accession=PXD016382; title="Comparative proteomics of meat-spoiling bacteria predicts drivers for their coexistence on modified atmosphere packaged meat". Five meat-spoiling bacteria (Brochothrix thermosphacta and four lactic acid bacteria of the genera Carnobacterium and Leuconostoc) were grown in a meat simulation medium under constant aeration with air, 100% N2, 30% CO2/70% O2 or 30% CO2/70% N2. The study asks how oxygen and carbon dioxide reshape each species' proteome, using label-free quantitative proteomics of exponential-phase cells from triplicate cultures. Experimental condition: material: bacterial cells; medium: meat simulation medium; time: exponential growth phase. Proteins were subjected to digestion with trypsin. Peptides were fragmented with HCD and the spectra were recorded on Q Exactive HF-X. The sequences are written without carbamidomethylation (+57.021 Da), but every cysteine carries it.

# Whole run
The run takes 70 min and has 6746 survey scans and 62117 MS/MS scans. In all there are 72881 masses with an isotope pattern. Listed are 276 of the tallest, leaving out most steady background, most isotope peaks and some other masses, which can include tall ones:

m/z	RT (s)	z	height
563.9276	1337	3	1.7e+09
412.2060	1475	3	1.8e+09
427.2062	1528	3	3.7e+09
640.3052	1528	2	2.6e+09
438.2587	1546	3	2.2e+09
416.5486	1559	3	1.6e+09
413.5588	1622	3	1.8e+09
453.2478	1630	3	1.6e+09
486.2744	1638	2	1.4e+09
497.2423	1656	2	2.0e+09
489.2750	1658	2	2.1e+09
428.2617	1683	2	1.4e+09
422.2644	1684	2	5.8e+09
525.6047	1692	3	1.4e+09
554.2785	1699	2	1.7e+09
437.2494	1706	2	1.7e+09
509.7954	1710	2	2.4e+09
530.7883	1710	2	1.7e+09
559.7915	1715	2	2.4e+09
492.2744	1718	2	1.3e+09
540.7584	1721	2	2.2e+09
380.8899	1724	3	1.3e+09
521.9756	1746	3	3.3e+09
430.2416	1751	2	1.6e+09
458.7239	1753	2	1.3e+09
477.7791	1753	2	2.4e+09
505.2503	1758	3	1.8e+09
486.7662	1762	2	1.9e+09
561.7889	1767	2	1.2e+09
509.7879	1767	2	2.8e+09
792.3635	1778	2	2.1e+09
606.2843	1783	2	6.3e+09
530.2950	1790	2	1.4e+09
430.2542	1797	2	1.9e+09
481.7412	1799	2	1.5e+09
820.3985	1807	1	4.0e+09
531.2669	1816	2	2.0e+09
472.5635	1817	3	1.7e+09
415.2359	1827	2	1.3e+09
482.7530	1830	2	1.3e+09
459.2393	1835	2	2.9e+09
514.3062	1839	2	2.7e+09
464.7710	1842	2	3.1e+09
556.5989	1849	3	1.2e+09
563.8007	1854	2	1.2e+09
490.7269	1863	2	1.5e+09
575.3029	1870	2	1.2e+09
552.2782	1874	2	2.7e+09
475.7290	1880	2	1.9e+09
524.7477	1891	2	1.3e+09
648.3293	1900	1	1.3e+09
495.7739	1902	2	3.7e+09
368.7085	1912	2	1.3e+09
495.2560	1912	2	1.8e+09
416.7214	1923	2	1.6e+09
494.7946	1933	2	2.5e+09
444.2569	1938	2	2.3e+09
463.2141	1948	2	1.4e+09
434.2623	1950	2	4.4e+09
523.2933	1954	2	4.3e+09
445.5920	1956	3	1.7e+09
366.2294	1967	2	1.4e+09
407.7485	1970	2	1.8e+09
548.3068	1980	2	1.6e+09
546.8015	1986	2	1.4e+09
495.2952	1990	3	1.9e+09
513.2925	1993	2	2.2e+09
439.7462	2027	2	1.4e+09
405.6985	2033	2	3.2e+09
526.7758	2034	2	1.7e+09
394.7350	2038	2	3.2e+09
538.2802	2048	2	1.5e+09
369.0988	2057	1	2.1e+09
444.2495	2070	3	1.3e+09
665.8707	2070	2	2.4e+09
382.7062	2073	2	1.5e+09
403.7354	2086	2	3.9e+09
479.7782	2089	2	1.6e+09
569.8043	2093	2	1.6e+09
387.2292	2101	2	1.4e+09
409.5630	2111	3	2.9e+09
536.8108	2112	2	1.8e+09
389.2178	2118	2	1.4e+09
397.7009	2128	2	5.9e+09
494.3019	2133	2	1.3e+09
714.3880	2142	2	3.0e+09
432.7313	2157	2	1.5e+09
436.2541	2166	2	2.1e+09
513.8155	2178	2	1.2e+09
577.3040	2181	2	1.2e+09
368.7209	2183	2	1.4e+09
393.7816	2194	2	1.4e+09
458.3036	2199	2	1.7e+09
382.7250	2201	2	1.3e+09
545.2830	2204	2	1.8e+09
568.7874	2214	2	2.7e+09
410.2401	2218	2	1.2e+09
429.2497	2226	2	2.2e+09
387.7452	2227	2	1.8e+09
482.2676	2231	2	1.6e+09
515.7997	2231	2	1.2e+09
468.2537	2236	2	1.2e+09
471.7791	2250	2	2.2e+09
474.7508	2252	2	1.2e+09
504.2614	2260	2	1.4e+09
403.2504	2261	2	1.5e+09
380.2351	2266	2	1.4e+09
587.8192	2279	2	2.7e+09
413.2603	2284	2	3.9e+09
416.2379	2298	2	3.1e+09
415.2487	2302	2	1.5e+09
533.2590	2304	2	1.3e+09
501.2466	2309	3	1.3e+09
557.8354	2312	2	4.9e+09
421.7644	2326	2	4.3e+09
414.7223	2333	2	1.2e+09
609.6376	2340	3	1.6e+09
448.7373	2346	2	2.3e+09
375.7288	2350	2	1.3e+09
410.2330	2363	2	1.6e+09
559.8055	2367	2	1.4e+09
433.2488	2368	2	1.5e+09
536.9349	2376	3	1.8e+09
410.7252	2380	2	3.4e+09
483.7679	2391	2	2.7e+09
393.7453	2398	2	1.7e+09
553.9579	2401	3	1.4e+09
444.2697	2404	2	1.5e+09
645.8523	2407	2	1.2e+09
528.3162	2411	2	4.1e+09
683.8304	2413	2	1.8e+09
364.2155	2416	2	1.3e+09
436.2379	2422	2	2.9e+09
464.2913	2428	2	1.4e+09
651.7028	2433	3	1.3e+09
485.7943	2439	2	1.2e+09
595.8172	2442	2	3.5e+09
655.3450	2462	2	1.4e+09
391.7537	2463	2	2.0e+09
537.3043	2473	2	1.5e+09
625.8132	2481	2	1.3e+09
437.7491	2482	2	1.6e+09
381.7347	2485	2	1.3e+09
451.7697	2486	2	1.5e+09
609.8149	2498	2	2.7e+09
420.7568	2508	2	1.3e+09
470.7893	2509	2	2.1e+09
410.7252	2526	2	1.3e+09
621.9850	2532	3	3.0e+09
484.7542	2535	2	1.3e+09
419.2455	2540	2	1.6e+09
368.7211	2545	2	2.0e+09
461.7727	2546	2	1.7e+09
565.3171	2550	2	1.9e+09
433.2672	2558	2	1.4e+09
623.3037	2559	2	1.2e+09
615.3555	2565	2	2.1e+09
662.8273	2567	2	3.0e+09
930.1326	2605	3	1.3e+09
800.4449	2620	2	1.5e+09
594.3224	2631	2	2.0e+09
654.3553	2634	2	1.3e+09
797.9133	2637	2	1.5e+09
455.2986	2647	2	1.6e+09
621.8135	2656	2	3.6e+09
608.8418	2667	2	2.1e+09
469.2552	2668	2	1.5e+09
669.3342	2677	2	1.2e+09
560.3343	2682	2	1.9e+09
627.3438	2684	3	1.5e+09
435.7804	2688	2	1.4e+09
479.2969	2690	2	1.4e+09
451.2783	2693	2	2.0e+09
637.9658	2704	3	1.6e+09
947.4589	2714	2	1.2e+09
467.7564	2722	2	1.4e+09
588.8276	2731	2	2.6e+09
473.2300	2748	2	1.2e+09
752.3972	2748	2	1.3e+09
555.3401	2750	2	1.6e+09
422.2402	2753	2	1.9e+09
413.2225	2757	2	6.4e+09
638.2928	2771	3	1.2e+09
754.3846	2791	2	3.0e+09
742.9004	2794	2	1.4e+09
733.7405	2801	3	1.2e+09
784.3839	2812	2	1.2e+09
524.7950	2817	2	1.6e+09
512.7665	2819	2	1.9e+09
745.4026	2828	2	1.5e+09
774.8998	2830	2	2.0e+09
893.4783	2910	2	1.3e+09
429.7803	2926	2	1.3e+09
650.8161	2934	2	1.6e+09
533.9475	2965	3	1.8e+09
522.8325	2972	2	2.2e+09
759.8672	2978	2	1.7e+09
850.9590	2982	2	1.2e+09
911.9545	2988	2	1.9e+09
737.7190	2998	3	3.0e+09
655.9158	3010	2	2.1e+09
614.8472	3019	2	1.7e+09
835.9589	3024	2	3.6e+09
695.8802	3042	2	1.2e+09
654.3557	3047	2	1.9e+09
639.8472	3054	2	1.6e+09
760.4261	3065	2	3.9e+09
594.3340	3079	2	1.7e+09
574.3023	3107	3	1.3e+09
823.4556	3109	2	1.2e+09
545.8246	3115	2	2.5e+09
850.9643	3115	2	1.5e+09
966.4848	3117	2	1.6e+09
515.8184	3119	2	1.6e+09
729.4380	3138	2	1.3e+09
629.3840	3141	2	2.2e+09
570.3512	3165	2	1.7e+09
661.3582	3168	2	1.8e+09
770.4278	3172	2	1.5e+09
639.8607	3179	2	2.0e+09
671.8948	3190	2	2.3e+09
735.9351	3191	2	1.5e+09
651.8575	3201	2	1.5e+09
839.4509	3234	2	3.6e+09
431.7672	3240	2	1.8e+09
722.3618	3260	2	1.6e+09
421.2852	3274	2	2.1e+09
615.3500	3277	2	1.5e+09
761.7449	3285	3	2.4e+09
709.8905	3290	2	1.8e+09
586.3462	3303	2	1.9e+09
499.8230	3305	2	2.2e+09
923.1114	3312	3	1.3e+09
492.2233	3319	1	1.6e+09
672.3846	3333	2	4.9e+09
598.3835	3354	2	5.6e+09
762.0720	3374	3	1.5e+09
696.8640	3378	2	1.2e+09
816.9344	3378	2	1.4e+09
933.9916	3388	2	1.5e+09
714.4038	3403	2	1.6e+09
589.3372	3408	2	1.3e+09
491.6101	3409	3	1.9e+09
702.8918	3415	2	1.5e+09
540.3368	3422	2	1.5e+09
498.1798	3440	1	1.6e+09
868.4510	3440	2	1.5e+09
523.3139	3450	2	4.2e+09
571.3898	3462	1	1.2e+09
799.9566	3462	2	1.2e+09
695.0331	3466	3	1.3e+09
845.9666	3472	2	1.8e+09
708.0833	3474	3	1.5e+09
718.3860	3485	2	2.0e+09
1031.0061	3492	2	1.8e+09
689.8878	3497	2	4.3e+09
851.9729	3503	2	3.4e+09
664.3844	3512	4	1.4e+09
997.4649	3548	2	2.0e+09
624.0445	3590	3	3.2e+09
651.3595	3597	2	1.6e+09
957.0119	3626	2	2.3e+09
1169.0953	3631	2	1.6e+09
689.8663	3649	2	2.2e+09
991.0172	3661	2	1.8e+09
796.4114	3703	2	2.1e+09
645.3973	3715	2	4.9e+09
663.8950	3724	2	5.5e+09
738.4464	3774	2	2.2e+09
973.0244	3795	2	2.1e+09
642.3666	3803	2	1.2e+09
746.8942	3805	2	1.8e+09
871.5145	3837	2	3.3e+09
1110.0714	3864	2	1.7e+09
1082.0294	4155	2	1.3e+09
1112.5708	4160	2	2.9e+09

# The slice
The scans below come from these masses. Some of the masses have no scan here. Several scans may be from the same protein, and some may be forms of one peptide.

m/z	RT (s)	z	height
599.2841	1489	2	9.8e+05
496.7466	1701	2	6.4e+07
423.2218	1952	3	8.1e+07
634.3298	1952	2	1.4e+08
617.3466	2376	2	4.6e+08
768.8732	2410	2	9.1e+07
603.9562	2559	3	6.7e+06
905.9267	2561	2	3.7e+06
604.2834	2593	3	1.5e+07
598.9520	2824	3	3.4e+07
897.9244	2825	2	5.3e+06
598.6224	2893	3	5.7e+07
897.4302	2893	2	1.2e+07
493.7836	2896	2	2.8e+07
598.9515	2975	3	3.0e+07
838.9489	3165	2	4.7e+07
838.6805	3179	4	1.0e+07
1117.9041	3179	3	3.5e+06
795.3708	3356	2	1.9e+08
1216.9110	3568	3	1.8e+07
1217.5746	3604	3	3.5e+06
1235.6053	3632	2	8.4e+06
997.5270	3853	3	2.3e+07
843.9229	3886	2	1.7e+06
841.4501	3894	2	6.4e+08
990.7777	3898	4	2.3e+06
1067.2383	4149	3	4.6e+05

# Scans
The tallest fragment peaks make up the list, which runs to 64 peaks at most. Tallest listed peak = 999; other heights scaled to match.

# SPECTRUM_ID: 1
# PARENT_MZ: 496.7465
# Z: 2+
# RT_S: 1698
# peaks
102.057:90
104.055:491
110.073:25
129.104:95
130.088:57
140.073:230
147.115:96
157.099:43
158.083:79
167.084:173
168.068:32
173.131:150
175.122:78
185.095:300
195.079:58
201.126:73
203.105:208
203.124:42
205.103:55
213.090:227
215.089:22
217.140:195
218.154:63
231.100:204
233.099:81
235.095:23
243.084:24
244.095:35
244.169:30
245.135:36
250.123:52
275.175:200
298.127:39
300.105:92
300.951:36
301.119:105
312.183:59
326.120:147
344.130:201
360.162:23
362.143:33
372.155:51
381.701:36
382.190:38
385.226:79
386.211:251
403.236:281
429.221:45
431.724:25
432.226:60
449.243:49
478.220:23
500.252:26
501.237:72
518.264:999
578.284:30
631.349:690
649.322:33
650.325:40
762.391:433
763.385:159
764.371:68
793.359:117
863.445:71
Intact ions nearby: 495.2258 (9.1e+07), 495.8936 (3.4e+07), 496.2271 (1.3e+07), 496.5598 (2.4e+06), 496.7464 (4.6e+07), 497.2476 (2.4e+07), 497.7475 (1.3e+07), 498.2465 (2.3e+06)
Fragment matches:
518.264 y5
631.349 y6
104.055 Imm-M
762.391 y7
403.236 y4
386.211 y4-17
213.090 b2-18
203.105 a2
231.100 b2
344.130 b3-18
275.175 y3
217.140 internal MI-28
301.119 internal DQG
147.115 y1
129.104 y1-18
102.057 a1
233.099 internal TM
385.226 y4-18
201.126 y2-17
501.237 y5-17
863.445 y8
218.154 y2
432.226 y8^2
130.088 y1-17
205.103 internal TM-28
372.155 internal DQGA
245.135 internal MI
381.701 y7^2
244.095 internal DQ
362.143 b3
500.252 y5-18
360.162 internal MID
215.089 internal TM-18
Hits:
#1 ETMIDQGAK: 0.99
Source protein: Transketolase (tkt, A0AAW8R8E8)

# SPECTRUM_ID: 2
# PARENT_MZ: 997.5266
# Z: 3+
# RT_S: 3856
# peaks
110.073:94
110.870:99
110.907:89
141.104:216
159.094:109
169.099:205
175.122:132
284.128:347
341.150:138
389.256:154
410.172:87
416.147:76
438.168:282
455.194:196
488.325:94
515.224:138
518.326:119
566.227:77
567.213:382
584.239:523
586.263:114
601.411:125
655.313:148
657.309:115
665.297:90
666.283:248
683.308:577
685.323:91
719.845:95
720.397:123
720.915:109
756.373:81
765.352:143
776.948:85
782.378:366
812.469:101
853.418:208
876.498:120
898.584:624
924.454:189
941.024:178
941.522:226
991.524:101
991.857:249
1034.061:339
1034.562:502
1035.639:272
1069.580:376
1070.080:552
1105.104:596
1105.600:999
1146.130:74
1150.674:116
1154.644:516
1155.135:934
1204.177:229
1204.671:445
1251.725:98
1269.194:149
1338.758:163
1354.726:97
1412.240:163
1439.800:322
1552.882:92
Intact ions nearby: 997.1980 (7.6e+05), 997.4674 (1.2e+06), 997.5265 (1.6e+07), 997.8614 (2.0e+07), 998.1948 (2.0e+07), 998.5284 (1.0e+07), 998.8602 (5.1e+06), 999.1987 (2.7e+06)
Fragment matches:
1105.600 y20^2 isotope
898.584 y8
1105.104 y20^2
683.308 b7
1070.080 y19^2 isotope
584.239 b6
1154.644 y21^2
1034.562 y18^2 isotope
1204.671 y22^2 isotope
567.213 b6-17
1069.580 y19^2
782.378 b8
284.128 b3
1034.061 y18^2
1439.800 y13
438.168 b5-17
1035.639 y9
991.857 precursor-17^3
666.283 b7-17
1204.177 y22^2
941.522 y17^2 isotope
141.104 a2
853.418 b9
169.099 b2
455.194 b5
924.454 b10
941.024 y17^2
1338.758 y12
389.256 y3
655.313 a7
765.352 b8-17
341.150 b4
175.122 y1
601.411 y5
876.498 y16^2
518.326 y9^2
1150.674 y10
159.094 Imm-W
991.524 precursor-18^3
812.469 y15^2
1251.725 y11
110.073 Imm-H
488.325 y4
1552.882 y14
665.297 b7-18
776.948 y14^2
566.227 b6-18
416.147 internal DGNE
1146.130 y21-17^2
Hits:
#1 PADGNEVVAAWEQAITSTDHPTVLVLTR: 0.99
Source protein: Transketolase (tkt, A0AAW8R8E8)

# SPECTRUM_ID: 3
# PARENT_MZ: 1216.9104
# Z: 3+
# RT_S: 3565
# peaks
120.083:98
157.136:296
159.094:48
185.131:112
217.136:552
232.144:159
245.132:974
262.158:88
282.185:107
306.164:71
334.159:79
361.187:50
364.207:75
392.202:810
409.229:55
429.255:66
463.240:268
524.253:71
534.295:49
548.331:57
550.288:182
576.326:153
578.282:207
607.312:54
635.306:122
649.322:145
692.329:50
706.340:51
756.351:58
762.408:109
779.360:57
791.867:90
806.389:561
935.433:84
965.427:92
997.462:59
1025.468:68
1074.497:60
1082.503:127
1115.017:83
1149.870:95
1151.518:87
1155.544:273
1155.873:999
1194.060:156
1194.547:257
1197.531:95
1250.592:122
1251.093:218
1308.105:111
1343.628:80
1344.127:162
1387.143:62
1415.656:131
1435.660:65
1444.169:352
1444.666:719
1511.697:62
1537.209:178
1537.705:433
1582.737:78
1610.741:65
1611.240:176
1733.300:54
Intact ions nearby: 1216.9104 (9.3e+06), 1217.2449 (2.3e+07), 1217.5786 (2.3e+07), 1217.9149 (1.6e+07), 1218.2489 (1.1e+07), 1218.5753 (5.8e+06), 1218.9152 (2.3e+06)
Fragment matches:
1155.873 y32^3 isotope
392.202 internal PFF
1444.666 y28^2 isotope
806.389 y7
1537.705 y29^2 isotope
1444.169 y28^2
157.136 a2
1155.544 y32^3
1251.093 y23^2 isotope
578.282 internal PFFW
1537.209 y29^2
1611.240 y30^2 isotope
1344.127 y25^2 isotope
232.144 y2
576.326 b5
1415.656 y27^2
1082.503 y9
1250.592 y23^2
635.306 internal PFFWG
185.131 b2
1308.105 y24^2
762.408 b6
282.185 b3
120.083 Imm-F
1197.531 y10
791.867 y14^2
935.433 y8
1115.017 y20^2
1343.628 y25^2
1582.737 y14
524.253 y4
429.255 b4
1435.660 y28-17^2
1610.741 y30^2
1387.143 y26^2
1511.697 y13
756.351 y13^2
548.331 a5
692.329 internal PFFWGG
361.187 y3
159.094 Imm-W
Hits:
#1 AIPFFWGGSADLSASNNTMVAGEKDFEPGQYEGR: 0.99
Source protein: Transketolase (tkt, A0AAW8R8E8)

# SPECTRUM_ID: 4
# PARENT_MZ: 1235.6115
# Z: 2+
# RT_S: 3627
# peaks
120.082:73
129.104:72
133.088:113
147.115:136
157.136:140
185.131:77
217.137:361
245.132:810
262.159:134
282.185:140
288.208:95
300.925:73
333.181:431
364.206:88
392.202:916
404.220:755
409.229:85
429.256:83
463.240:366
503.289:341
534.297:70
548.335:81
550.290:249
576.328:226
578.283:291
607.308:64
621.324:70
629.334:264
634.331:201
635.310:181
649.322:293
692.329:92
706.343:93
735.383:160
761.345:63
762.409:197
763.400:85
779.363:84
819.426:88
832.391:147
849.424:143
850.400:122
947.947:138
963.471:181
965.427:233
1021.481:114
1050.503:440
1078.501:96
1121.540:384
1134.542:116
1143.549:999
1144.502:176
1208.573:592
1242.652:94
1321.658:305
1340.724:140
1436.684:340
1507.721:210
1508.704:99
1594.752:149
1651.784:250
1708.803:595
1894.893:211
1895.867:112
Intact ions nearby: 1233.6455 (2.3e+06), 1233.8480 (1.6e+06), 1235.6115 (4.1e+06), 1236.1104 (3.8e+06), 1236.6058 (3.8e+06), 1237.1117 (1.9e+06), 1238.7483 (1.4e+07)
Against scan 3, the neutral mass is about 1178.50 Da lighter. Shared peaks include scan 3's b2, b3, b4, b5 and b6. Moved by the same mass, divided by the ion's charge: that scan's y29^2 to 947.947 (y19^2 here), y30^2 to 1021.481 (y20^2 here).
Fragment matches:
1143.549 y22^2
392.202 internal PFF
245.132 internal PF
404.220 y4
1708.803 y18
1208.573 y12
1050.503 y10
333.181 y3
1121.540 y11
217.137 internal PF-28
503.289 y5
1436.684 y14
1321.658 y13
578.283 internal PFFW
1651.784 y17
576.328 b5
1894.893 y19
634.331 y6
762.409 b6
635.310 internal PFFWG
735.383 y7
1594.752 y16
832.391 y8-17
849.424 y8
282.185 b3
157.136 a2
947.947 y19^2
147.115 y1
1134.542 y22-18^2
1021.481 y20^2
692.329 internal PFFWGG
819.426 b7
429.256 b4
185.131 b2
120.082 Imm-F
129.104 y1-18
Hits:
#1 AIPFFWGGSADLSASNNTMVAGEK: 0.99
Source protein: Transketolase (tkt, A0AAW8R8E8)

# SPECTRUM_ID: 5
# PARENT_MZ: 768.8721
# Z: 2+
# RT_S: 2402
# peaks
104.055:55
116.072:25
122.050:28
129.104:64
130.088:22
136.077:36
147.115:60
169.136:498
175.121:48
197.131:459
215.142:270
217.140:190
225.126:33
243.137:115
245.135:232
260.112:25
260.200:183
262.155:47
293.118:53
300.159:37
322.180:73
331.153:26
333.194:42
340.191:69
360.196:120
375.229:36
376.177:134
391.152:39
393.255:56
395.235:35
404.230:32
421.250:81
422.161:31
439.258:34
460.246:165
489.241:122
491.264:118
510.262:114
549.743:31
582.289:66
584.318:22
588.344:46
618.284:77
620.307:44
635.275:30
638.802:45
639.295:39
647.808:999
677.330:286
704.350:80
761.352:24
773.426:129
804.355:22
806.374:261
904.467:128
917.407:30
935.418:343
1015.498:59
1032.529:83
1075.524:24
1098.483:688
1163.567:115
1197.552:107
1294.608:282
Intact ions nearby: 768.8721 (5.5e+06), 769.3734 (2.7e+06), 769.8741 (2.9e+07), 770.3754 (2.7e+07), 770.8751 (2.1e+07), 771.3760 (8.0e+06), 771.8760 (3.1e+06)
Fragment matches:
647.808 y12^2
1098.483 y10
169.136 internal PV-28
197.131 internal PV
935.418 y9
677.330 y7
1294.608 y12
215.142 a2
806.374 y8
489.241 internal PVYE
360.196 internal PVY
491.264 y5
243.137 b2
1197.552 y11
421.250 b4-18
704.350 y13^2
618.284 internal PVYEE
322.180 b3-18
340.191 b3
293.118 internal YE
175.121 y1
262.155 y2
638.802 y12-18^2
620.307 y6
333.194 y3
639.295 y12-17^2
136.077 Imm-Y
439.258 b4
225.126 b2-18
404.230 y4
422.161 internal YEE
549.743 y10^2
917.407 y9-18
584.318 b5-18
Hits:
#1 ELPVYEEGESAASR: 0.99
Source protein: Transketolase (tkt, A0AAW8R8E8)

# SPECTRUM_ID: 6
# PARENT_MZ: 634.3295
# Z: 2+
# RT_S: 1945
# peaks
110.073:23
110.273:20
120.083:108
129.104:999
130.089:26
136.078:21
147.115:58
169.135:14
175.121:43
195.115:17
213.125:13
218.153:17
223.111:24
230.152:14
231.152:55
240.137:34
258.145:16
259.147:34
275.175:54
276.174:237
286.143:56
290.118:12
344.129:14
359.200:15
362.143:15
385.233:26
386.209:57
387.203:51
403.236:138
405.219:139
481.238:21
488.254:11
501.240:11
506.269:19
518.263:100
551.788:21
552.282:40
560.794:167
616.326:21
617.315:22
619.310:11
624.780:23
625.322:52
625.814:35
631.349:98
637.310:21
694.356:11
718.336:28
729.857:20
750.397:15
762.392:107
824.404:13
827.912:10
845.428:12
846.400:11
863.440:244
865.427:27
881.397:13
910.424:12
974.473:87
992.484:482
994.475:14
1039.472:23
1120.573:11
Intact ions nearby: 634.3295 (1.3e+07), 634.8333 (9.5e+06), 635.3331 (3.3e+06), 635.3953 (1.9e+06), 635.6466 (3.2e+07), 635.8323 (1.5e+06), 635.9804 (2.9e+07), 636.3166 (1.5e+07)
Compared with scan 1, this peptide measures about 275.17 Da heavier. Recurring here: scan 1's y1, y2, y3, y4, y5, y6, y7 and y8. Moved by the same mass: that scan's b2 to 506.269 (b4 here), b3 to 637.310 (b5 here).
Fragment matches:
129.104 y1-18
992.484 y9
863.440 y8
276.174 b2
560.794 y10^2
405.219 b3
403.236 y4
120.083 Imm-F
762.392 y7
518.263 y5
631.349 y6
974.473 y9-18
147.115 y1
386.209 y4-17
275.175 y3
625.322 precursor-18^2
552.282 y10-17^2
625.814 precursor-17^2
259.147 b2-17
865.427 b7
130.089 y1-17
551.788 y10-18^2
637.310 b5
506.269 b4
218.153 y2
362.143 internal ETM
359.200 internal KET
750.397 b6
845.428 y8-18
501.240 y5-17
1120.573 y10
488.254 b4-18
Hits:
#1 FKETMIDQGAK: 0.99
Source protein: Transketolase (tkt, A0AAW8R8E8)

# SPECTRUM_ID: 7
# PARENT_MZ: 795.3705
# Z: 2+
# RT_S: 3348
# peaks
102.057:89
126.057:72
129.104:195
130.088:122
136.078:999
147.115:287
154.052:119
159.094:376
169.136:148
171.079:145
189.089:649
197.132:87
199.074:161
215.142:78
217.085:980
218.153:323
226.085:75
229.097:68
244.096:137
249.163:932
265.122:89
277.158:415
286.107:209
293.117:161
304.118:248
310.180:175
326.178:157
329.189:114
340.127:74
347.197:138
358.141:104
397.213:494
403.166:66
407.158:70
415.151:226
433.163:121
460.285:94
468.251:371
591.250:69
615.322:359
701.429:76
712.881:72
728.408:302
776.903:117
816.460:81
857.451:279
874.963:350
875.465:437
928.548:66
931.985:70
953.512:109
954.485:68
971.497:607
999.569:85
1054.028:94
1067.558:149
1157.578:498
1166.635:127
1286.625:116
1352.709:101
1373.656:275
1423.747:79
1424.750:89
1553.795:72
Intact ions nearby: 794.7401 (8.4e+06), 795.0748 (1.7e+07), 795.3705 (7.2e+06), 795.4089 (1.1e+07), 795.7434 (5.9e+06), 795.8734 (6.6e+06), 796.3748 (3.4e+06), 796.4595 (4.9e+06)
Fragment matches:
136.078 Imm-Y
217.085 b2
189.089 a2
971.497 y8
1157.578 y9
397.213 y3
159.094 Imm-W
468.251 y4
615.322 y5
728.408 y6
147.115 y1
857.451 y7
1373.656 y11
304.118 b3
415.151 b4-18
286.107 b3-18
129.104 y1-18
310.180 y2
199.074 b2-18
244.096 internal NE
130.088 y1-17
433.163 b4
1286.625 y10
102.057 Imm-E
226.085 internal NE-18
403.166 internal SEW
Hits:
#1 SESEWNELFASYK: 0.99
Source protein: Transketolase (tkt, A0AAW8R8E8)
Probable second peptide in the scan: IYENNPVEAWVNHDQLLEAK/3 at m/z 794.74, with y2 218.153, b2 277.158, y3 347.197, y4 460.285, y6 701.429, y7 816.460, y8 953.512, y9 1067.558, y10 1166.635, y11 1352.709, y12 1423.747

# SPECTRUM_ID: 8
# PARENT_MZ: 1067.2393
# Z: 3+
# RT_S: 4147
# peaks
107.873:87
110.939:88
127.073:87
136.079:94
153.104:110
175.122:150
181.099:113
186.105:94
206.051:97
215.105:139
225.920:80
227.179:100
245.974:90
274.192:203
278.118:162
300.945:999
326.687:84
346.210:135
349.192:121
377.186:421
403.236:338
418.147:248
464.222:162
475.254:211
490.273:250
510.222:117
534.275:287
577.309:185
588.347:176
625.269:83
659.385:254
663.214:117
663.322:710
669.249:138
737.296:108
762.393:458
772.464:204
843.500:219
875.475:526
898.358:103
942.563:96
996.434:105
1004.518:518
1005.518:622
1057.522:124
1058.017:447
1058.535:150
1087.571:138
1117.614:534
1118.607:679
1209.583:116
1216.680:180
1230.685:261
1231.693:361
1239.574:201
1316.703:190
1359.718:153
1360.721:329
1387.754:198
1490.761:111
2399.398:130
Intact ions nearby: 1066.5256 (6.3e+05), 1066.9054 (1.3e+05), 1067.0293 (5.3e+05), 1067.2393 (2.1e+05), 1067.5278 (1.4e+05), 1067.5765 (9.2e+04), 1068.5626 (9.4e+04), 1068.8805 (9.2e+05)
Fragment matches:
377.186 b4
659.385 y6
490.273 b5
843.500 y8
475.254 y4
772.464 y7
1387.754 y14
1316.703 y13
577.309 b6
588.347 y5
278.118 b3
346.210 y3
349.192 a4
942.563 y9
136.079 Imm-Y
Hits:
#1 GGYVISPQDGDQPTGILIATGSEVALAIEAQK picked at isotope +1: 0.90
Source protein: Transketolase (tkt, A0AAW8R8E8)

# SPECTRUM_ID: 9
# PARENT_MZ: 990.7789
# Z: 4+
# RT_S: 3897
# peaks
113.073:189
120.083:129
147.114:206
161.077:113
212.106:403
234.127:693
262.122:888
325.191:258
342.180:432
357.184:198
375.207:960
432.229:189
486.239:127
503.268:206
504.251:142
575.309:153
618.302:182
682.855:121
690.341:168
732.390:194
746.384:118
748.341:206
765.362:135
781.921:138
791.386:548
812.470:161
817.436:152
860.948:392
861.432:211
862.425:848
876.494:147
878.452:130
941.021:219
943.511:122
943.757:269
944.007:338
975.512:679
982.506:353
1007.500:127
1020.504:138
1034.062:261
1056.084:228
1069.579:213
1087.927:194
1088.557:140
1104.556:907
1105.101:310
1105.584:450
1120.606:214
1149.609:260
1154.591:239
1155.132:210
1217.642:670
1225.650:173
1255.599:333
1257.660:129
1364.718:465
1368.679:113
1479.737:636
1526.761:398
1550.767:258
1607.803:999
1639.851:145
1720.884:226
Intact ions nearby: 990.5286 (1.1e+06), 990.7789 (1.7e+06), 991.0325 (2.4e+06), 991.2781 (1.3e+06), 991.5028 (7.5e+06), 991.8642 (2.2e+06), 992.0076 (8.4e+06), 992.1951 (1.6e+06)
Fragment matches:
1104.556 b21^2
944.007 y35^4 2nd isotope
1105.101 y20^2
943.757 y35^4 isotope
1034.062 y18^2
1149.609 y32^3
941.021 y17^2
1120.606 y31^3
1069.579 y19^2
812.470 y15^2
876.494 y16^2
943.511 y35^4
161.077 a2
Hits:
#1 GMPNLSVIRPADGN(deam)EVVAAWEQAITSTDHPTVLVLTR picked at isotope +1: 0.50
#2 GMPN(deam)LSVIRPADGNEVVAAWEQAITSTDHPTVLVLTR picked at isotope +1: 0.35
Source protein: Transketolase (tkt, A0AAW8R8E8)

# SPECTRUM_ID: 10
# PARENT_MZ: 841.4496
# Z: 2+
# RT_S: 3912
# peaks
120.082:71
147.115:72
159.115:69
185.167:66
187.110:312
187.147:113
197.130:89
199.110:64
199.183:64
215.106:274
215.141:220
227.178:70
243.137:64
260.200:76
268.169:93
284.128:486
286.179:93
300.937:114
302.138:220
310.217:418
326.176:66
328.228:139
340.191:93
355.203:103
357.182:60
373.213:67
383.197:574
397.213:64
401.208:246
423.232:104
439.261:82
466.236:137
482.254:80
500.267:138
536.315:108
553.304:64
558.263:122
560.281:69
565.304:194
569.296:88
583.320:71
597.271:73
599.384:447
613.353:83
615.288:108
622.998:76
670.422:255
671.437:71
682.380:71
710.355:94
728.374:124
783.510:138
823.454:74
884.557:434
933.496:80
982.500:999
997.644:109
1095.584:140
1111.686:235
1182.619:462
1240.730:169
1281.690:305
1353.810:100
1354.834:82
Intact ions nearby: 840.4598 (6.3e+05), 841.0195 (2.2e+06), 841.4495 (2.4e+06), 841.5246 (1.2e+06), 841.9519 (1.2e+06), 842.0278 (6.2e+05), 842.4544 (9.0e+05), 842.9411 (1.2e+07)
Fragment matches:
982.500 y8
383.197 b4-18
284.128 b3-18
1182.619 y10
187.110 a2
1281.690 y11
215.106 b2
401.208 b4
302.138 b3
1095.584 y9
536.315 y4
423.232 y3
286.179 internal VSV
268.169 internal VSV-18
569.296 b6-18
147.115 y1
120.082 Imm-F
682.380 b7-18
560.281 internal PSFDL
373.213 a4
Hits:
#1 DVSVVSLPSFDLFEK: 0.99
Source protein: Transketolase (tkt, A0AAW8R8E8)

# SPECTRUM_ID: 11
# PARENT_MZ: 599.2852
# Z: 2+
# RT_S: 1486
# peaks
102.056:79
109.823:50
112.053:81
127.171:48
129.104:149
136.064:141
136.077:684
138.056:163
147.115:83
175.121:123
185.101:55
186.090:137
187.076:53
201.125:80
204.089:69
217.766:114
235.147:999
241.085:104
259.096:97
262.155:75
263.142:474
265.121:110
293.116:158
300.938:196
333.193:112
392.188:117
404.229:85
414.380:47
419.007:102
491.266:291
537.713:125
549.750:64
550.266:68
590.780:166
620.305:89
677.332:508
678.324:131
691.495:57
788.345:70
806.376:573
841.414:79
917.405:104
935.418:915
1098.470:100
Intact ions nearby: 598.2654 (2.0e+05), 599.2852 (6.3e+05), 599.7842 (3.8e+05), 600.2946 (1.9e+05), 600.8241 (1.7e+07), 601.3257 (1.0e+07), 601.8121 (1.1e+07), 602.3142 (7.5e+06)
Against scan 5, this peptide measures about 339.17 Da lighter. The peaks in common include scan 5's y3, y4, y5, y6, y7, y8, y9 and y10^2.
Fragment matches:
235.147 a2
935.418 y9
136.077 Imm-Y
806.376 y8
677.332 y7
263.142 b2
491.266 y5
293.116 internal YE
175.121 y1
392.188 b3
333.193 y3
265.121 internal YE-28
241.085 internal EE-18
917.405 y9-18
259.096 internal EE
620.305 y6
404.229 y4
102.056 Imm-E
262.155 y2
549.750 y10^2
Hits:
#1 VYEEGESAASR: 0.99
Source protein: Transketolase (tkt, A0AAW8R8E8)

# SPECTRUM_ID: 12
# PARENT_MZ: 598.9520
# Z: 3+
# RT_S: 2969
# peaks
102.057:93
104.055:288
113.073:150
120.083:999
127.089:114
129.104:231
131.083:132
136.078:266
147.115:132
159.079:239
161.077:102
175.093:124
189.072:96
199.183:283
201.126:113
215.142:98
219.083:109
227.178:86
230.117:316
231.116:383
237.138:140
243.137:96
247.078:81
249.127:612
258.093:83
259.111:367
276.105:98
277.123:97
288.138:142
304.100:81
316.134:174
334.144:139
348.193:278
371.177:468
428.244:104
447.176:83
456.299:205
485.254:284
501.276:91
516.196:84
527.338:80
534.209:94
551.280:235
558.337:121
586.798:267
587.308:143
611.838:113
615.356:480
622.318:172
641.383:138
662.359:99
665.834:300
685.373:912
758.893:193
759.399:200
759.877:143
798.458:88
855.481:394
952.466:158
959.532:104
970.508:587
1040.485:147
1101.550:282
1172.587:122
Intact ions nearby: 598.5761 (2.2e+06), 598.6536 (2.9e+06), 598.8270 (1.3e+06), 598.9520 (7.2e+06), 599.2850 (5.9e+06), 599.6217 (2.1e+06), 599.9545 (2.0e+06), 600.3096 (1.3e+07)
Fragment matches:
120.083 Imm-F
685.373 y7
249.127 a2
970.508 y10
855.481 y9
259.111 b2-18
230.117 internal SAA
665.834 y14^2
104.055 Imm-M
485.254 y5
1101.550 y11
348.193 y4
586.798 y12^2
159.079 internal SA
551.280 y11^2
129.104 y1-18
316.134 b3-18
622.318 y13^2
334.144 b3
131.083 internal SA-28
147.115 y1
1172.587 y12
201.126 internal IS
219.083 internal MS
428.244 y9^2
161.077 internal GM-28
276.105 internal GMS
277.123 b2
189.072 internal GM
534.209 b5-18
102.057 a1
798.458 y8
447.176 b4-18
258.093 internal GMS-18
247.078 internal MN(deam)
304.100 internal MN(deam)G
Hits:
#1 EFGMSAAMN(deam)GISLHGGSK: 0.99
Source protein: Transketolase (tkt, A0AAW8R8E8)

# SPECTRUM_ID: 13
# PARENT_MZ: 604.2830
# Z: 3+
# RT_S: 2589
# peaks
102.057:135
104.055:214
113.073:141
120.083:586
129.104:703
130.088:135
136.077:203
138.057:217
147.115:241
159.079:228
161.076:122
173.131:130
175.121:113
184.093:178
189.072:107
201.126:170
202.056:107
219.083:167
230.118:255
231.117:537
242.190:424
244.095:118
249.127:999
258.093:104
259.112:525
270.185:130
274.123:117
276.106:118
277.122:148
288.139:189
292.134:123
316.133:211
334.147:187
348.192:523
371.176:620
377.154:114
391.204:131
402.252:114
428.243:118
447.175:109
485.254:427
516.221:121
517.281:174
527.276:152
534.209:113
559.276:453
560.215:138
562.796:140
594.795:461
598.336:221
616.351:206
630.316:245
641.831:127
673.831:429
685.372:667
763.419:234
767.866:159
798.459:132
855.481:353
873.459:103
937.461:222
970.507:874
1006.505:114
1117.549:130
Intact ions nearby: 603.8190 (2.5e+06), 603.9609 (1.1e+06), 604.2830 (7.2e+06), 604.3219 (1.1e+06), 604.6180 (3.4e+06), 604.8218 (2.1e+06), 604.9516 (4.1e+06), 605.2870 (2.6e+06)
Against scan 12, the neutral mass is about 15.99 Da heavier. Recurring here: that scan's y1, y4, y5, y7, y8, y9, y9^2 and y10. Moved by the same mass, divided by the ion's charge: scan 12's y11 to 1117.549, y11^2 to 559.276, y12^2 to 594.795, y13^2 to 630.316, y14^2 to 673.831.
Fragment matches:
249.127 a2
970.507 y10
129.104 y1-18
685.372 y7
120.083 Imm-F
259.112 b2-18
348.192 y4
594.795 y12^2
559.276 y11^2
673.831 y14^2
485.254 y5
855.481 y9
230.118 internal SAA
630.316 y13^2
147.115 y1
159.079 internal SA
598.336 y6
104.055 Imm-M
316.133 b3-18
334.147 b3
201.126 internal IS
219.083 internal MS
767.866 y16^2
527.276 y11-64^2
277.122 b2
562.796 y12-64^2
102.057 a1
130.088 y1-17
798.459 y8
1117.549 y11
173.131 internal IS-28
641.831 y14-64^2
161.076 internal GM-28
428.243 y9^2
276.106 internal GMS
377.154 internal SAAM(ox)
534.209 b5-18
447.175 b4-18
189.072 internal GM
258.093 internal GMS-18
Hits:
#1 EFGMSAAM(ox)N(deam)GISLHGGSK: 0.99
Source protein: Transketolase (tkt, A0AAW8R8E8)

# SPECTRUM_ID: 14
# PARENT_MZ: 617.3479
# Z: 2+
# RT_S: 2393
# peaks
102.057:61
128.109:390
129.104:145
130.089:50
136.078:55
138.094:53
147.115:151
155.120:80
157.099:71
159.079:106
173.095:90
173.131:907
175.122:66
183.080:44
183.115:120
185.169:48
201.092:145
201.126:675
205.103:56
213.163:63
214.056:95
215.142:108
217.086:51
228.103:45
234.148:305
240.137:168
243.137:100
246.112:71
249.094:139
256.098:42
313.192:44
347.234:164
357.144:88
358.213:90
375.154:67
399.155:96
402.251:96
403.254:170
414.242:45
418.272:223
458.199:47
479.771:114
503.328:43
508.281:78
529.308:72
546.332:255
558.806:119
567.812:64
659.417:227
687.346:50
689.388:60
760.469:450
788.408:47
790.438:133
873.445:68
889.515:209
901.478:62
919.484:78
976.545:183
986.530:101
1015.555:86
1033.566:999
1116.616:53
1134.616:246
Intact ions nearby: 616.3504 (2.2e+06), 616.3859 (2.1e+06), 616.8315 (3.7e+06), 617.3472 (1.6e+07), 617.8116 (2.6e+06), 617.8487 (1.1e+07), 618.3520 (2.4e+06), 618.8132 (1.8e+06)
Fragment matches:
1033.566 y10
173.131 a2
201.126 b2
760.469 y7
234.148 y2
546.332 y5
1134.616 y11
659.417 y6
418.272 y4
889.515 y8
976.545 y9
240.137 b3-18
347.234 y3
147.115 y1
129.104 y1-18
183.115 b2-18
558.806 y11-18^2
479.771 y9-18^2
215.142 internal TI
159.079 internal TG
1015.555 y10-18
508.281 y10-18^2
529.308 y5-17
246.112 internal TGS
375.154 internal TGSE
567.812 y11^2
102.057 Imm-E
217.086 internal SE
130.089 y1-17
228.103 internal TGS-18
414.242 internal TIQA
313.192 internal IQA
Hits:
#1 VTGSETIQALSK: 0.99
Source protein: Transketolase (tkt, A0AAW8R8E8)

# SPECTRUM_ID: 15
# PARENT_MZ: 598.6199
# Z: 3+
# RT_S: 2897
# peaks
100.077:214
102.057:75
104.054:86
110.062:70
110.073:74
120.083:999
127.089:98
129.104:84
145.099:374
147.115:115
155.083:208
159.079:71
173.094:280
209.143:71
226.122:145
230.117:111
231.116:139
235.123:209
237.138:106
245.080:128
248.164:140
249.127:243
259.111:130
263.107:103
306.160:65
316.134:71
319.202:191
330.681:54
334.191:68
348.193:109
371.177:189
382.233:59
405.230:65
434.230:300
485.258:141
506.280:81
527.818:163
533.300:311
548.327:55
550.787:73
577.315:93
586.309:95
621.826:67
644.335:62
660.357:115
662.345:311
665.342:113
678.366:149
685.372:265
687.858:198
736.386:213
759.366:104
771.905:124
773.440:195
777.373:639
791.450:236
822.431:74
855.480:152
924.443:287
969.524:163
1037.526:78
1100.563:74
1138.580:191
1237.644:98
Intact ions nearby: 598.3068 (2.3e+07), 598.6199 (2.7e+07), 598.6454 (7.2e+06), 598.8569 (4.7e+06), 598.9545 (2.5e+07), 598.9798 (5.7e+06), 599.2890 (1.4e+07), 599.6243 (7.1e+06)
Compared with scan 12, this peptide measures about 1.00 Da lighter. Recurring here: that scan's y1, y4, y5, y7 and y9. Moved by the same mass, divided by the ion's charge: scan 12's y10 to 969.524, y11 to 1100.563, y11^2 to 550.787, y12^2 to 586.309, y13^2 to 621.826.
Fragment matches:
120.083 Imm-F
685.372 y7
249.127 a2
969.524 y10
855.480 y9
485.258 y5
259.111 b2-18
147.115 y1
665.342 y14^2
230.117 internal SAA
348.193 y4
759.366 y16^2
586.309 y12^2
104.054 Imm-M
129.104 y1-18
102.057 a1
1100.563 y11
110.073 Imm-H
550.787 y11^2
316.134 b3-18
621.826 y13^2
Hits:
#1 EFGMSAAMNGISLHGGSK: 0.90
Source protein: Transketolase (tkt, A0AAW8R8E8)

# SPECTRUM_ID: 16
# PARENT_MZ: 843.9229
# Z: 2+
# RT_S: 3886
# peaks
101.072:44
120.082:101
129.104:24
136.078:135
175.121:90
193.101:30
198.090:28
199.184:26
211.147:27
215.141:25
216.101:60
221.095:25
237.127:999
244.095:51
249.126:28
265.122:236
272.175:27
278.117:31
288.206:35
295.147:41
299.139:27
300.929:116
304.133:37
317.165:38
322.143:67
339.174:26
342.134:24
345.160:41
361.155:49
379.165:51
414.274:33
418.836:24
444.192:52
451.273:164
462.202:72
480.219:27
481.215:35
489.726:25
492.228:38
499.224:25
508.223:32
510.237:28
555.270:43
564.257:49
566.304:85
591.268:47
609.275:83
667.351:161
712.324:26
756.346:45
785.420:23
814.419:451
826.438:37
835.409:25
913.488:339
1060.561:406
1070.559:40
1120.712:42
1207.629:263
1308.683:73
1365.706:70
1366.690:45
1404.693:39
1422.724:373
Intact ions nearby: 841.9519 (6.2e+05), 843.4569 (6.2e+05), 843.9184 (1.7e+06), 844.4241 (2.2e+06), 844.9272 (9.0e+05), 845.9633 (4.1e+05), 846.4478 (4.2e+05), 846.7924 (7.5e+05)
Fragment matches:
237.127 a2
814.419 y6
1060.561 y8
1422.724 y12
913.488 y7
1207.629 y9
265.122 b2
451.273 y3
667.351 y5
136.078 Imm-Y
120.082 Imm-F
175.121 y1
566.304 y4
609.275 b6-18
1308.683 y10
462.202 b5-18
1365.706 y11
322.143 b3
216.101 internal GGT
379.165 b4
361.155 b4-18
756.346 b7-18
295.147 internal FF
304.133 b3-18
288.206 y2
278.117 internal YGG
193.101 internal YG-28
198.090 internal GGT-18
249.126 internal TF
480.219 b5
221.095 internal YG
835.409 precursor-17^2
Hits:
#1 TYGGTFFVFTDYLR: 0.99
Source protein: Transketolase (tkt, A0AAW8R8E8)

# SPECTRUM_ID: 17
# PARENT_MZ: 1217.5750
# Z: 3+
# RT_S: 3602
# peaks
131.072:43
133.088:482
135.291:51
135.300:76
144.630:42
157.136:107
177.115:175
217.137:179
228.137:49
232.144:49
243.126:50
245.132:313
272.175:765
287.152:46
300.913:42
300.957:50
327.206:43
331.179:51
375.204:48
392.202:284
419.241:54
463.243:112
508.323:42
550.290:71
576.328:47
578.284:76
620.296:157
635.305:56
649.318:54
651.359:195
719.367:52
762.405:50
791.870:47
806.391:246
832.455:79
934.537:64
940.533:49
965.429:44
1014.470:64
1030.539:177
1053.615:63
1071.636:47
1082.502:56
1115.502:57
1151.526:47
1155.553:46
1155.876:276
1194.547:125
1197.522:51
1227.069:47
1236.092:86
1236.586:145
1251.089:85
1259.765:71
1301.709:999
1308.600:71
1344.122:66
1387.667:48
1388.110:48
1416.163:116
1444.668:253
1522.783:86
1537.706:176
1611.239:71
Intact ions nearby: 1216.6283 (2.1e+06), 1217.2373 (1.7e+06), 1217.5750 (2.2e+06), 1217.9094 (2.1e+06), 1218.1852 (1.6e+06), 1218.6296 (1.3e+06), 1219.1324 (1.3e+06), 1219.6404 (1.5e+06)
Fragment matches:
1444.668 y28^2
806.391 y7
1537.706 y29^2
1194.547 y22^2
1416.163 y27^2
157.136 a2
1251.089 y23^2
1308.600 y24^2
1611.239 y30^2
1344.122 y25^2
1014.470 y18^2
1115.502 y20^2
1082.502 y9
1197.522 y10
762.405 b6
232.144 y2
576.328 b5
1227.069 b24^2
791.870 y14^2
Hits:
#1 AIPFFWGGSADLSASN(deam)NTMVAGEKDFEPGQYEGR picked at isotope +1: 0.80
#2 AIPFFWGGSADLSASNN(deam)TMVAGEKDFEPGQYEGR picked at isotope +1: 0.10
Source protein: Transketolase (tkt, A0AAW8R8E8)

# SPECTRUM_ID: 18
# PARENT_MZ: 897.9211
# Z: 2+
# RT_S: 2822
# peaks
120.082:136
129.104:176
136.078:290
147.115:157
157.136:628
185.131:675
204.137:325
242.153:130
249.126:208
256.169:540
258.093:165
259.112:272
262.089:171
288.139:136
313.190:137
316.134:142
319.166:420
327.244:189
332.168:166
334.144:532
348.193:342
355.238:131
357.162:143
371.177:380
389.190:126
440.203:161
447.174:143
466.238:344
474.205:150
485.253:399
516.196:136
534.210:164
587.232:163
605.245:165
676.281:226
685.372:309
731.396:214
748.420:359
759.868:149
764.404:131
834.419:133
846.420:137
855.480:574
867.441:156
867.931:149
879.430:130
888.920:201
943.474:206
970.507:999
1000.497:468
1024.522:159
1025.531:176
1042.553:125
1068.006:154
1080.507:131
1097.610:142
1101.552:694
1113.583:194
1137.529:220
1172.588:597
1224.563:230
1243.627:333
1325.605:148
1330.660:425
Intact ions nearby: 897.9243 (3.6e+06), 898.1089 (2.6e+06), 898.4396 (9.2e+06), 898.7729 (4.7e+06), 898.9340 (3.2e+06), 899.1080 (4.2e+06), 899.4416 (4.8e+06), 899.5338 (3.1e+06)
The same neutral mass as scan 12, in a different charge state, but 2 min earlier. The peaks in common include that scan's y1, y4, y5, y7, y9, y10, y11 and y12.
Fragment matches:
970.507 y10
1101.552 y11
1172.588 y12
855.480 y9
334.144 b3
1330.660 y14
485.253 y5
348.193 y4
1243.627 y13
685.372 y7
259.112 b2-18
676.281 b7-18
249.126 a2
888.920 precursor-18^2
129.104 y1-18
605.245 b6-18
534.210 b5-18
147.115 y1
759.868 y16^2
447.174 b4-18
316.134 b3-18
120.082 Imm-F
Hits:
#1 EFGMSAAMN(deam)GISLHGGSK: 0.99
Source protein: Transketolase (tkt, A0AAW8R8E8)

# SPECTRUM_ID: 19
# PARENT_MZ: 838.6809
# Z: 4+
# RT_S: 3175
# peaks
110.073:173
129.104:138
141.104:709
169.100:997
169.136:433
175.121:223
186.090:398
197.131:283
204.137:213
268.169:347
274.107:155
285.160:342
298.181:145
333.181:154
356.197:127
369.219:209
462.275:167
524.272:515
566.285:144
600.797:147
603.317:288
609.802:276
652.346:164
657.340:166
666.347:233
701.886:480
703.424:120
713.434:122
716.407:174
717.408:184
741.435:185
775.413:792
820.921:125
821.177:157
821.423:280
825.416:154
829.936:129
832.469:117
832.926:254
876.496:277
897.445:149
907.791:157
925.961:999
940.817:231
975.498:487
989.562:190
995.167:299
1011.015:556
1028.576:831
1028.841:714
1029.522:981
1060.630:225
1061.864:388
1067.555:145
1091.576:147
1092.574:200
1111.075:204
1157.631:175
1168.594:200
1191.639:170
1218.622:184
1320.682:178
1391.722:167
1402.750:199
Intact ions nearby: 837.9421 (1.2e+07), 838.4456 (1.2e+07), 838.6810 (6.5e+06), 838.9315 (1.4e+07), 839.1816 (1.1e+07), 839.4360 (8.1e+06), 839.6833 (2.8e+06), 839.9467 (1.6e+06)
Fragment matches:
925.961 y17^2
169.100 b2
1029.522 b20^2
775.413 y14^2
1028.841 y28^3
141.104 a2
1011.015 y19^2
975.498 y18^2
169.136 internal PV-28
1061.864 y29^3
268.169 b3
995.167 y27^3
197.131 internal PV
821.423 y30^4 2nd isotope
609.802 b11^2
832.926 y15^2
666.347 b12^2
940.817 y26^3
175.121 y1
369.219 b4
1111.075 y21^2
1168.594 y22^2
1157.631 y10
110.073 Imm-H
462.275 y4
657.340 b12-18^2
821.177 y30^4 isotope
907.791 y25^3
897.445 y16^2
600.797 b11-18^2
298.181 internal PVT
1067.555 y20^2
566.285 b10^2
820.921 y30^4
703.424 y6
832.469 y7
Hits:
#1 APVTYVFTHDSIAVGEDGPTHEPVEQLSSLR: 0.99
Source protein: Transketolase (tkt, A0AAW8R8E8)
Probable second peptide in the scan: ANVAEVM(ox)NIIGNVEGK/2 at m/z 837.44, with b2 186.090, y2 204.137, b3 285.160, y3 333.181, b4 356.197, y6 603.317, y7 716.407

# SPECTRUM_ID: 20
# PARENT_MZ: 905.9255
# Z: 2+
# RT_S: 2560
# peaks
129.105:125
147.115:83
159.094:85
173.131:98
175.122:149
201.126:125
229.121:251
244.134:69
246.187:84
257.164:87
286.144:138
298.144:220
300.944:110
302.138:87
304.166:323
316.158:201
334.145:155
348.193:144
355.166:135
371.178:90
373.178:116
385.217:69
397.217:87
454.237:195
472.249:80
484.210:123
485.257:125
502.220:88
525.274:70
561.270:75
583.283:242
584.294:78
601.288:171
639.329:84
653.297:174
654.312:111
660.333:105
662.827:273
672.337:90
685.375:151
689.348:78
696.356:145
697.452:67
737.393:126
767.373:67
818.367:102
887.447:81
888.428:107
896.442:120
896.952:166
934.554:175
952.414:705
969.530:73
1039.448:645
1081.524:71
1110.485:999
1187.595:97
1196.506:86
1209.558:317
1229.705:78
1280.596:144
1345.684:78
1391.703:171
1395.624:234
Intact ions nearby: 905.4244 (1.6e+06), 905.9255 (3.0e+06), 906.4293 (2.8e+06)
Fragment matches:
334.145 b3
685.375 y7
348.193 y4
485.257 y5
129.105 y1-18
1187.595 y12
147.115 y1
1345.684 y14
969.530 y10
767.373 y16^2
Hits:
#1 EFGMSAAM(ox)NGISLHGGSK picked at isotope +1: 0.90
Source protein: Transketolase (tkt, A0AAW8R8E8)

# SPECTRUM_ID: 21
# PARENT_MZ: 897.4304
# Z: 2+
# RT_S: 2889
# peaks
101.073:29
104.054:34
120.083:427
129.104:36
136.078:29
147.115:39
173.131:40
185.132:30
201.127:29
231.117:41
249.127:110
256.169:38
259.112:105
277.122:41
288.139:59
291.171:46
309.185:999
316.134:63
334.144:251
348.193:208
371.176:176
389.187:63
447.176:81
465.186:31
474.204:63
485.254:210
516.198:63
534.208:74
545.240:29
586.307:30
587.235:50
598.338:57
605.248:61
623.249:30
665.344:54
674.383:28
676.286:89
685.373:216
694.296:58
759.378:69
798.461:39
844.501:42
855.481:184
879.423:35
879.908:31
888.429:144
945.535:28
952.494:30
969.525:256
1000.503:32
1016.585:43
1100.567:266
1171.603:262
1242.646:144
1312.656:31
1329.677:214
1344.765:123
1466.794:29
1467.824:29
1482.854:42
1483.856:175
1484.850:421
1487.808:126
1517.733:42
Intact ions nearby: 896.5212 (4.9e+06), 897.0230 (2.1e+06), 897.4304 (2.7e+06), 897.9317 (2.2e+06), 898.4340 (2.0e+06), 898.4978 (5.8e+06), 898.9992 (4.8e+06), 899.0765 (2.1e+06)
The same neutral mass as scan 15, at another charge and at about the same time. Shared peaks include that scan's y5, y7, y9, y10, y11, y12^2, y14^2 and y16^2.
Fragment matches:
120.083 Imm-F
1100.567 y11
1171.603 y12
969.525 y10
334.144 b3
685.373 y7
1329.677 y14
485.254 y5
348.193 y4
855.481 y9
888.429 precursor-18^2
1242.646 y13
249.127 a2
259.112 b2-18
676.286 b7-18
447.176 b4-18
534.208 b5-18
759.378 y16^2
316.134 b3-18
605.248 b6-18
694.296 b7
598.338 y6
665.344 y14^2
291.171 y3
1517.733 y16
277.122 b2
173.131 internal IS-28
147.115 y1
798.461 y8
129.104 y1-18
104.054 Imm-M
465.186 b4
1312.656 y14-17
586.307 y12^2
952.494 y10-17
201.127 internal IS
Hits:
#1 EFGMSAAMNGISLHGGSK: 0.99
Source protein: Transketolase (tkt, A0AAW8R8E8)

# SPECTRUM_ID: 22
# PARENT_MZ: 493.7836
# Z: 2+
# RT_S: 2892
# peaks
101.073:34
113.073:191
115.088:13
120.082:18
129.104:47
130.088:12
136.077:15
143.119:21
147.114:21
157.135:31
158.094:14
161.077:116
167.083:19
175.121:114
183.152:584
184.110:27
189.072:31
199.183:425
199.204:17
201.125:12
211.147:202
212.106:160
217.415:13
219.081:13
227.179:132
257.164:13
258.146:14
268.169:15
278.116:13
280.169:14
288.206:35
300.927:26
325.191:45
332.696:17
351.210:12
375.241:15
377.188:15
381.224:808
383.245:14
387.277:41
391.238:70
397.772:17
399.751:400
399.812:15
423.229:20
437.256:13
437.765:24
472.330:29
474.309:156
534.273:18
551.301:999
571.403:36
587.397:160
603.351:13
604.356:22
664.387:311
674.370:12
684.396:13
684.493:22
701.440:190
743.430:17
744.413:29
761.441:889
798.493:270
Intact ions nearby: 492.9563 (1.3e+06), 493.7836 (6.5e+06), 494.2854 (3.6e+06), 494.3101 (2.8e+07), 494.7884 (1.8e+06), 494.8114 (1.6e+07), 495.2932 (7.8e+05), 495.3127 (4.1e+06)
Fragment matches:
399.751 y7^2
798.493 y7
701.440 y6
587.397 y5
474.309 y4
161.077 a2
175.121 y1
391.238 y7-17^2
325.191 internal PNL
387.277 y3
288.206 y2
189.072 b2
158.094 y1-17
Hits:
#1 GMPNLSVIR: 0.99
Source protein: Transketolase (tkt, A0AAW8R8E8)

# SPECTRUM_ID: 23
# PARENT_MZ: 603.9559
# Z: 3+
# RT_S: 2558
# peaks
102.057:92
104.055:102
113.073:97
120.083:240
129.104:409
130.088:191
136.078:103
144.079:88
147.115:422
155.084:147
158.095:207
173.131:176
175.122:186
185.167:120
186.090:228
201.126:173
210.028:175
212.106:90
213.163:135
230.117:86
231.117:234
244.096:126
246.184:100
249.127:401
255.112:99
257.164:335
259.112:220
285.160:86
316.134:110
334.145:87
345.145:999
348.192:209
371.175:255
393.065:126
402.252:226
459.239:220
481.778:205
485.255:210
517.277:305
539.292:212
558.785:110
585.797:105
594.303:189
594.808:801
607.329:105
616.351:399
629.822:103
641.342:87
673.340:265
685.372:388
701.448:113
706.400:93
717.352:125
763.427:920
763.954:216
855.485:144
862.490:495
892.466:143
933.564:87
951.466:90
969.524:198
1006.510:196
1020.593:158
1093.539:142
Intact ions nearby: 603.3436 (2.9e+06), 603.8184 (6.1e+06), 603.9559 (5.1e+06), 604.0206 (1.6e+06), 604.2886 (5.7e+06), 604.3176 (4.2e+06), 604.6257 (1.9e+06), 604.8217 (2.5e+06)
Compared with scan 13, the neutral mass is about 0.98 Da lighter. The peaks in common include scan 13's b3, y1, y4, y5, y7 and y9. Shifted by that mass, divided by the ion's charge: scan 13's y10 to 969.524, y11^2 to 558.785, y12^2 to 594.303, y13^2 to 629.822, y14^2 to 673.340.
Fragment matches:
147.115 y1
129.104 y1-18
249.127 a2
685.372 y7
673.340 y14^2
120.083 Imm-F
259.112 b2-18
485.255 y5
348.192 y4
969.524 y10
130.088 y1-17
594.303 y12^2
855.485 y9
316.134 b3-18
558.785 y11^2
629.822 y13^2
104.055 Imm-M
102.057 a1
212.106 internal SAA-18
641.342 y14-64^2
334.145 b3
230.117 internal SAA
285.160 internal NGI
Hits:
#1 EFGMSAAM(ox)NGISLHGGSK: 0.99
Source protein: Transketolase (tkt, A0AAW8R8E8)
Probable second peptide in the scan: LSNEFVDAGVR/2 at m/z 603.82, with y1 175.122, b2 201.126, y4 402.252, y5 517.277, y6 616.351, y8 892.466, y9 1006.510, y10 1093.539

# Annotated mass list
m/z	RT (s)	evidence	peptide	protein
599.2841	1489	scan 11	VYEEGESAASR	tkt
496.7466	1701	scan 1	ETMIDQGAK	tkt
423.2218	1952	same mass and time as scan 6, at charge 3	FKETMIDQGAK	tkt
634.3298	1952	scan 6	FKETMIDQGAK	tkt
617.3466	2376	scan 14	VTGSETIQALSK	tkt
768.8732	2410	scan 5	ELPVYEEGESAASR	tkt
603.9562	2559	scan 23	EFGMSAAM(ox)NGISLHGGSK	tkt
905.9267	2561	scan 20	EFGMSAAM(ox)NGISLHGGSK picked at isotope +1	tkt
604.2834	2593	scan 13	EFGMSAAM(ox)N(deam)GISLHGGSK	tkt
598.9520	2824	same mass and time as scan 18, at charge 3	EFGMSAAMN(deam)GISLHGGSK	tkt
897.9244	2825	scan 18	EFGMSAAMN(deam)GISLHGGSK	tkt
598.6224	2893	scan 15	EFGMSAAMNGISLHGGSK	tkt
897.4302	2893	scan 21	EFGMSAAMNGISLHGGSK	tkt
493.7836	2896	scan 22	GMPNLSVIR	tkt
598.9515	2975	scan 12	EFGMSAAMN(deam)GISLHGGSK	tkt
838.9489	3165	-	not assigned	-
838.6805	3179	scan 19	APVTYVFTHDSIAVGEDGPTHEPVEQLSSLR	tkt
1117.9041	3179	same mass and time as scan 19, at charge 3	APVTYVFTHDSIAVGEDGPTHEPVEQLSSLR	tkt
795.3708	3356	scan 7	SESEWNELFASYK	tkt
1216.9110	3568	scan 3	AIPFFWGGSADLSASNNTMVAGEKDFEPGQYEGR	tkt
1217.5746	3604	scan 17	AIPFFWGGSADLSASN(deam)NTMVAGEKDFEPGQYEGR picked at isotope +1 (uncertain)	tkt
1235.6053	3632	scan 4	AIPFFWGGSADLSASNNTMVAGEK	tkt
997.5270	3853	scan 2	PADGNEVVAAWEQAITSTDHPTVLVLTR	tkt
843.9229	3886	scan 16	TYGGTFFVFTDYLR	tkt
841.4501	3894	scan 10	DVSVVSLPSFDLFEK	tkt
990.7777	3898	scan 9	GMPNLSVIRPADGN(deam)EVVAAWEQAITSTDHPTVLVLTR picked at isotope +1 (uncertain)	tkt
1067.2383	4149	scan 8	GGYVISPQDGDQPTGILIATGSEVALAIEAQK picked at isotope +1	tkt

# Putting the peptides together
- Scans 1, 2, 3, 4, 5, 6, 7, 8, 9, 10, 11, 12, 13, 14, 15, 16, 17, 18, 19, 20, 21, 22 and 23: 16 peptides of Transketolase (tkt, A0AAW8R8E8). These scans cover residues 295-318, 343-402, 410-441, 452-519, 539-570 and 578-592 of its 663 residues.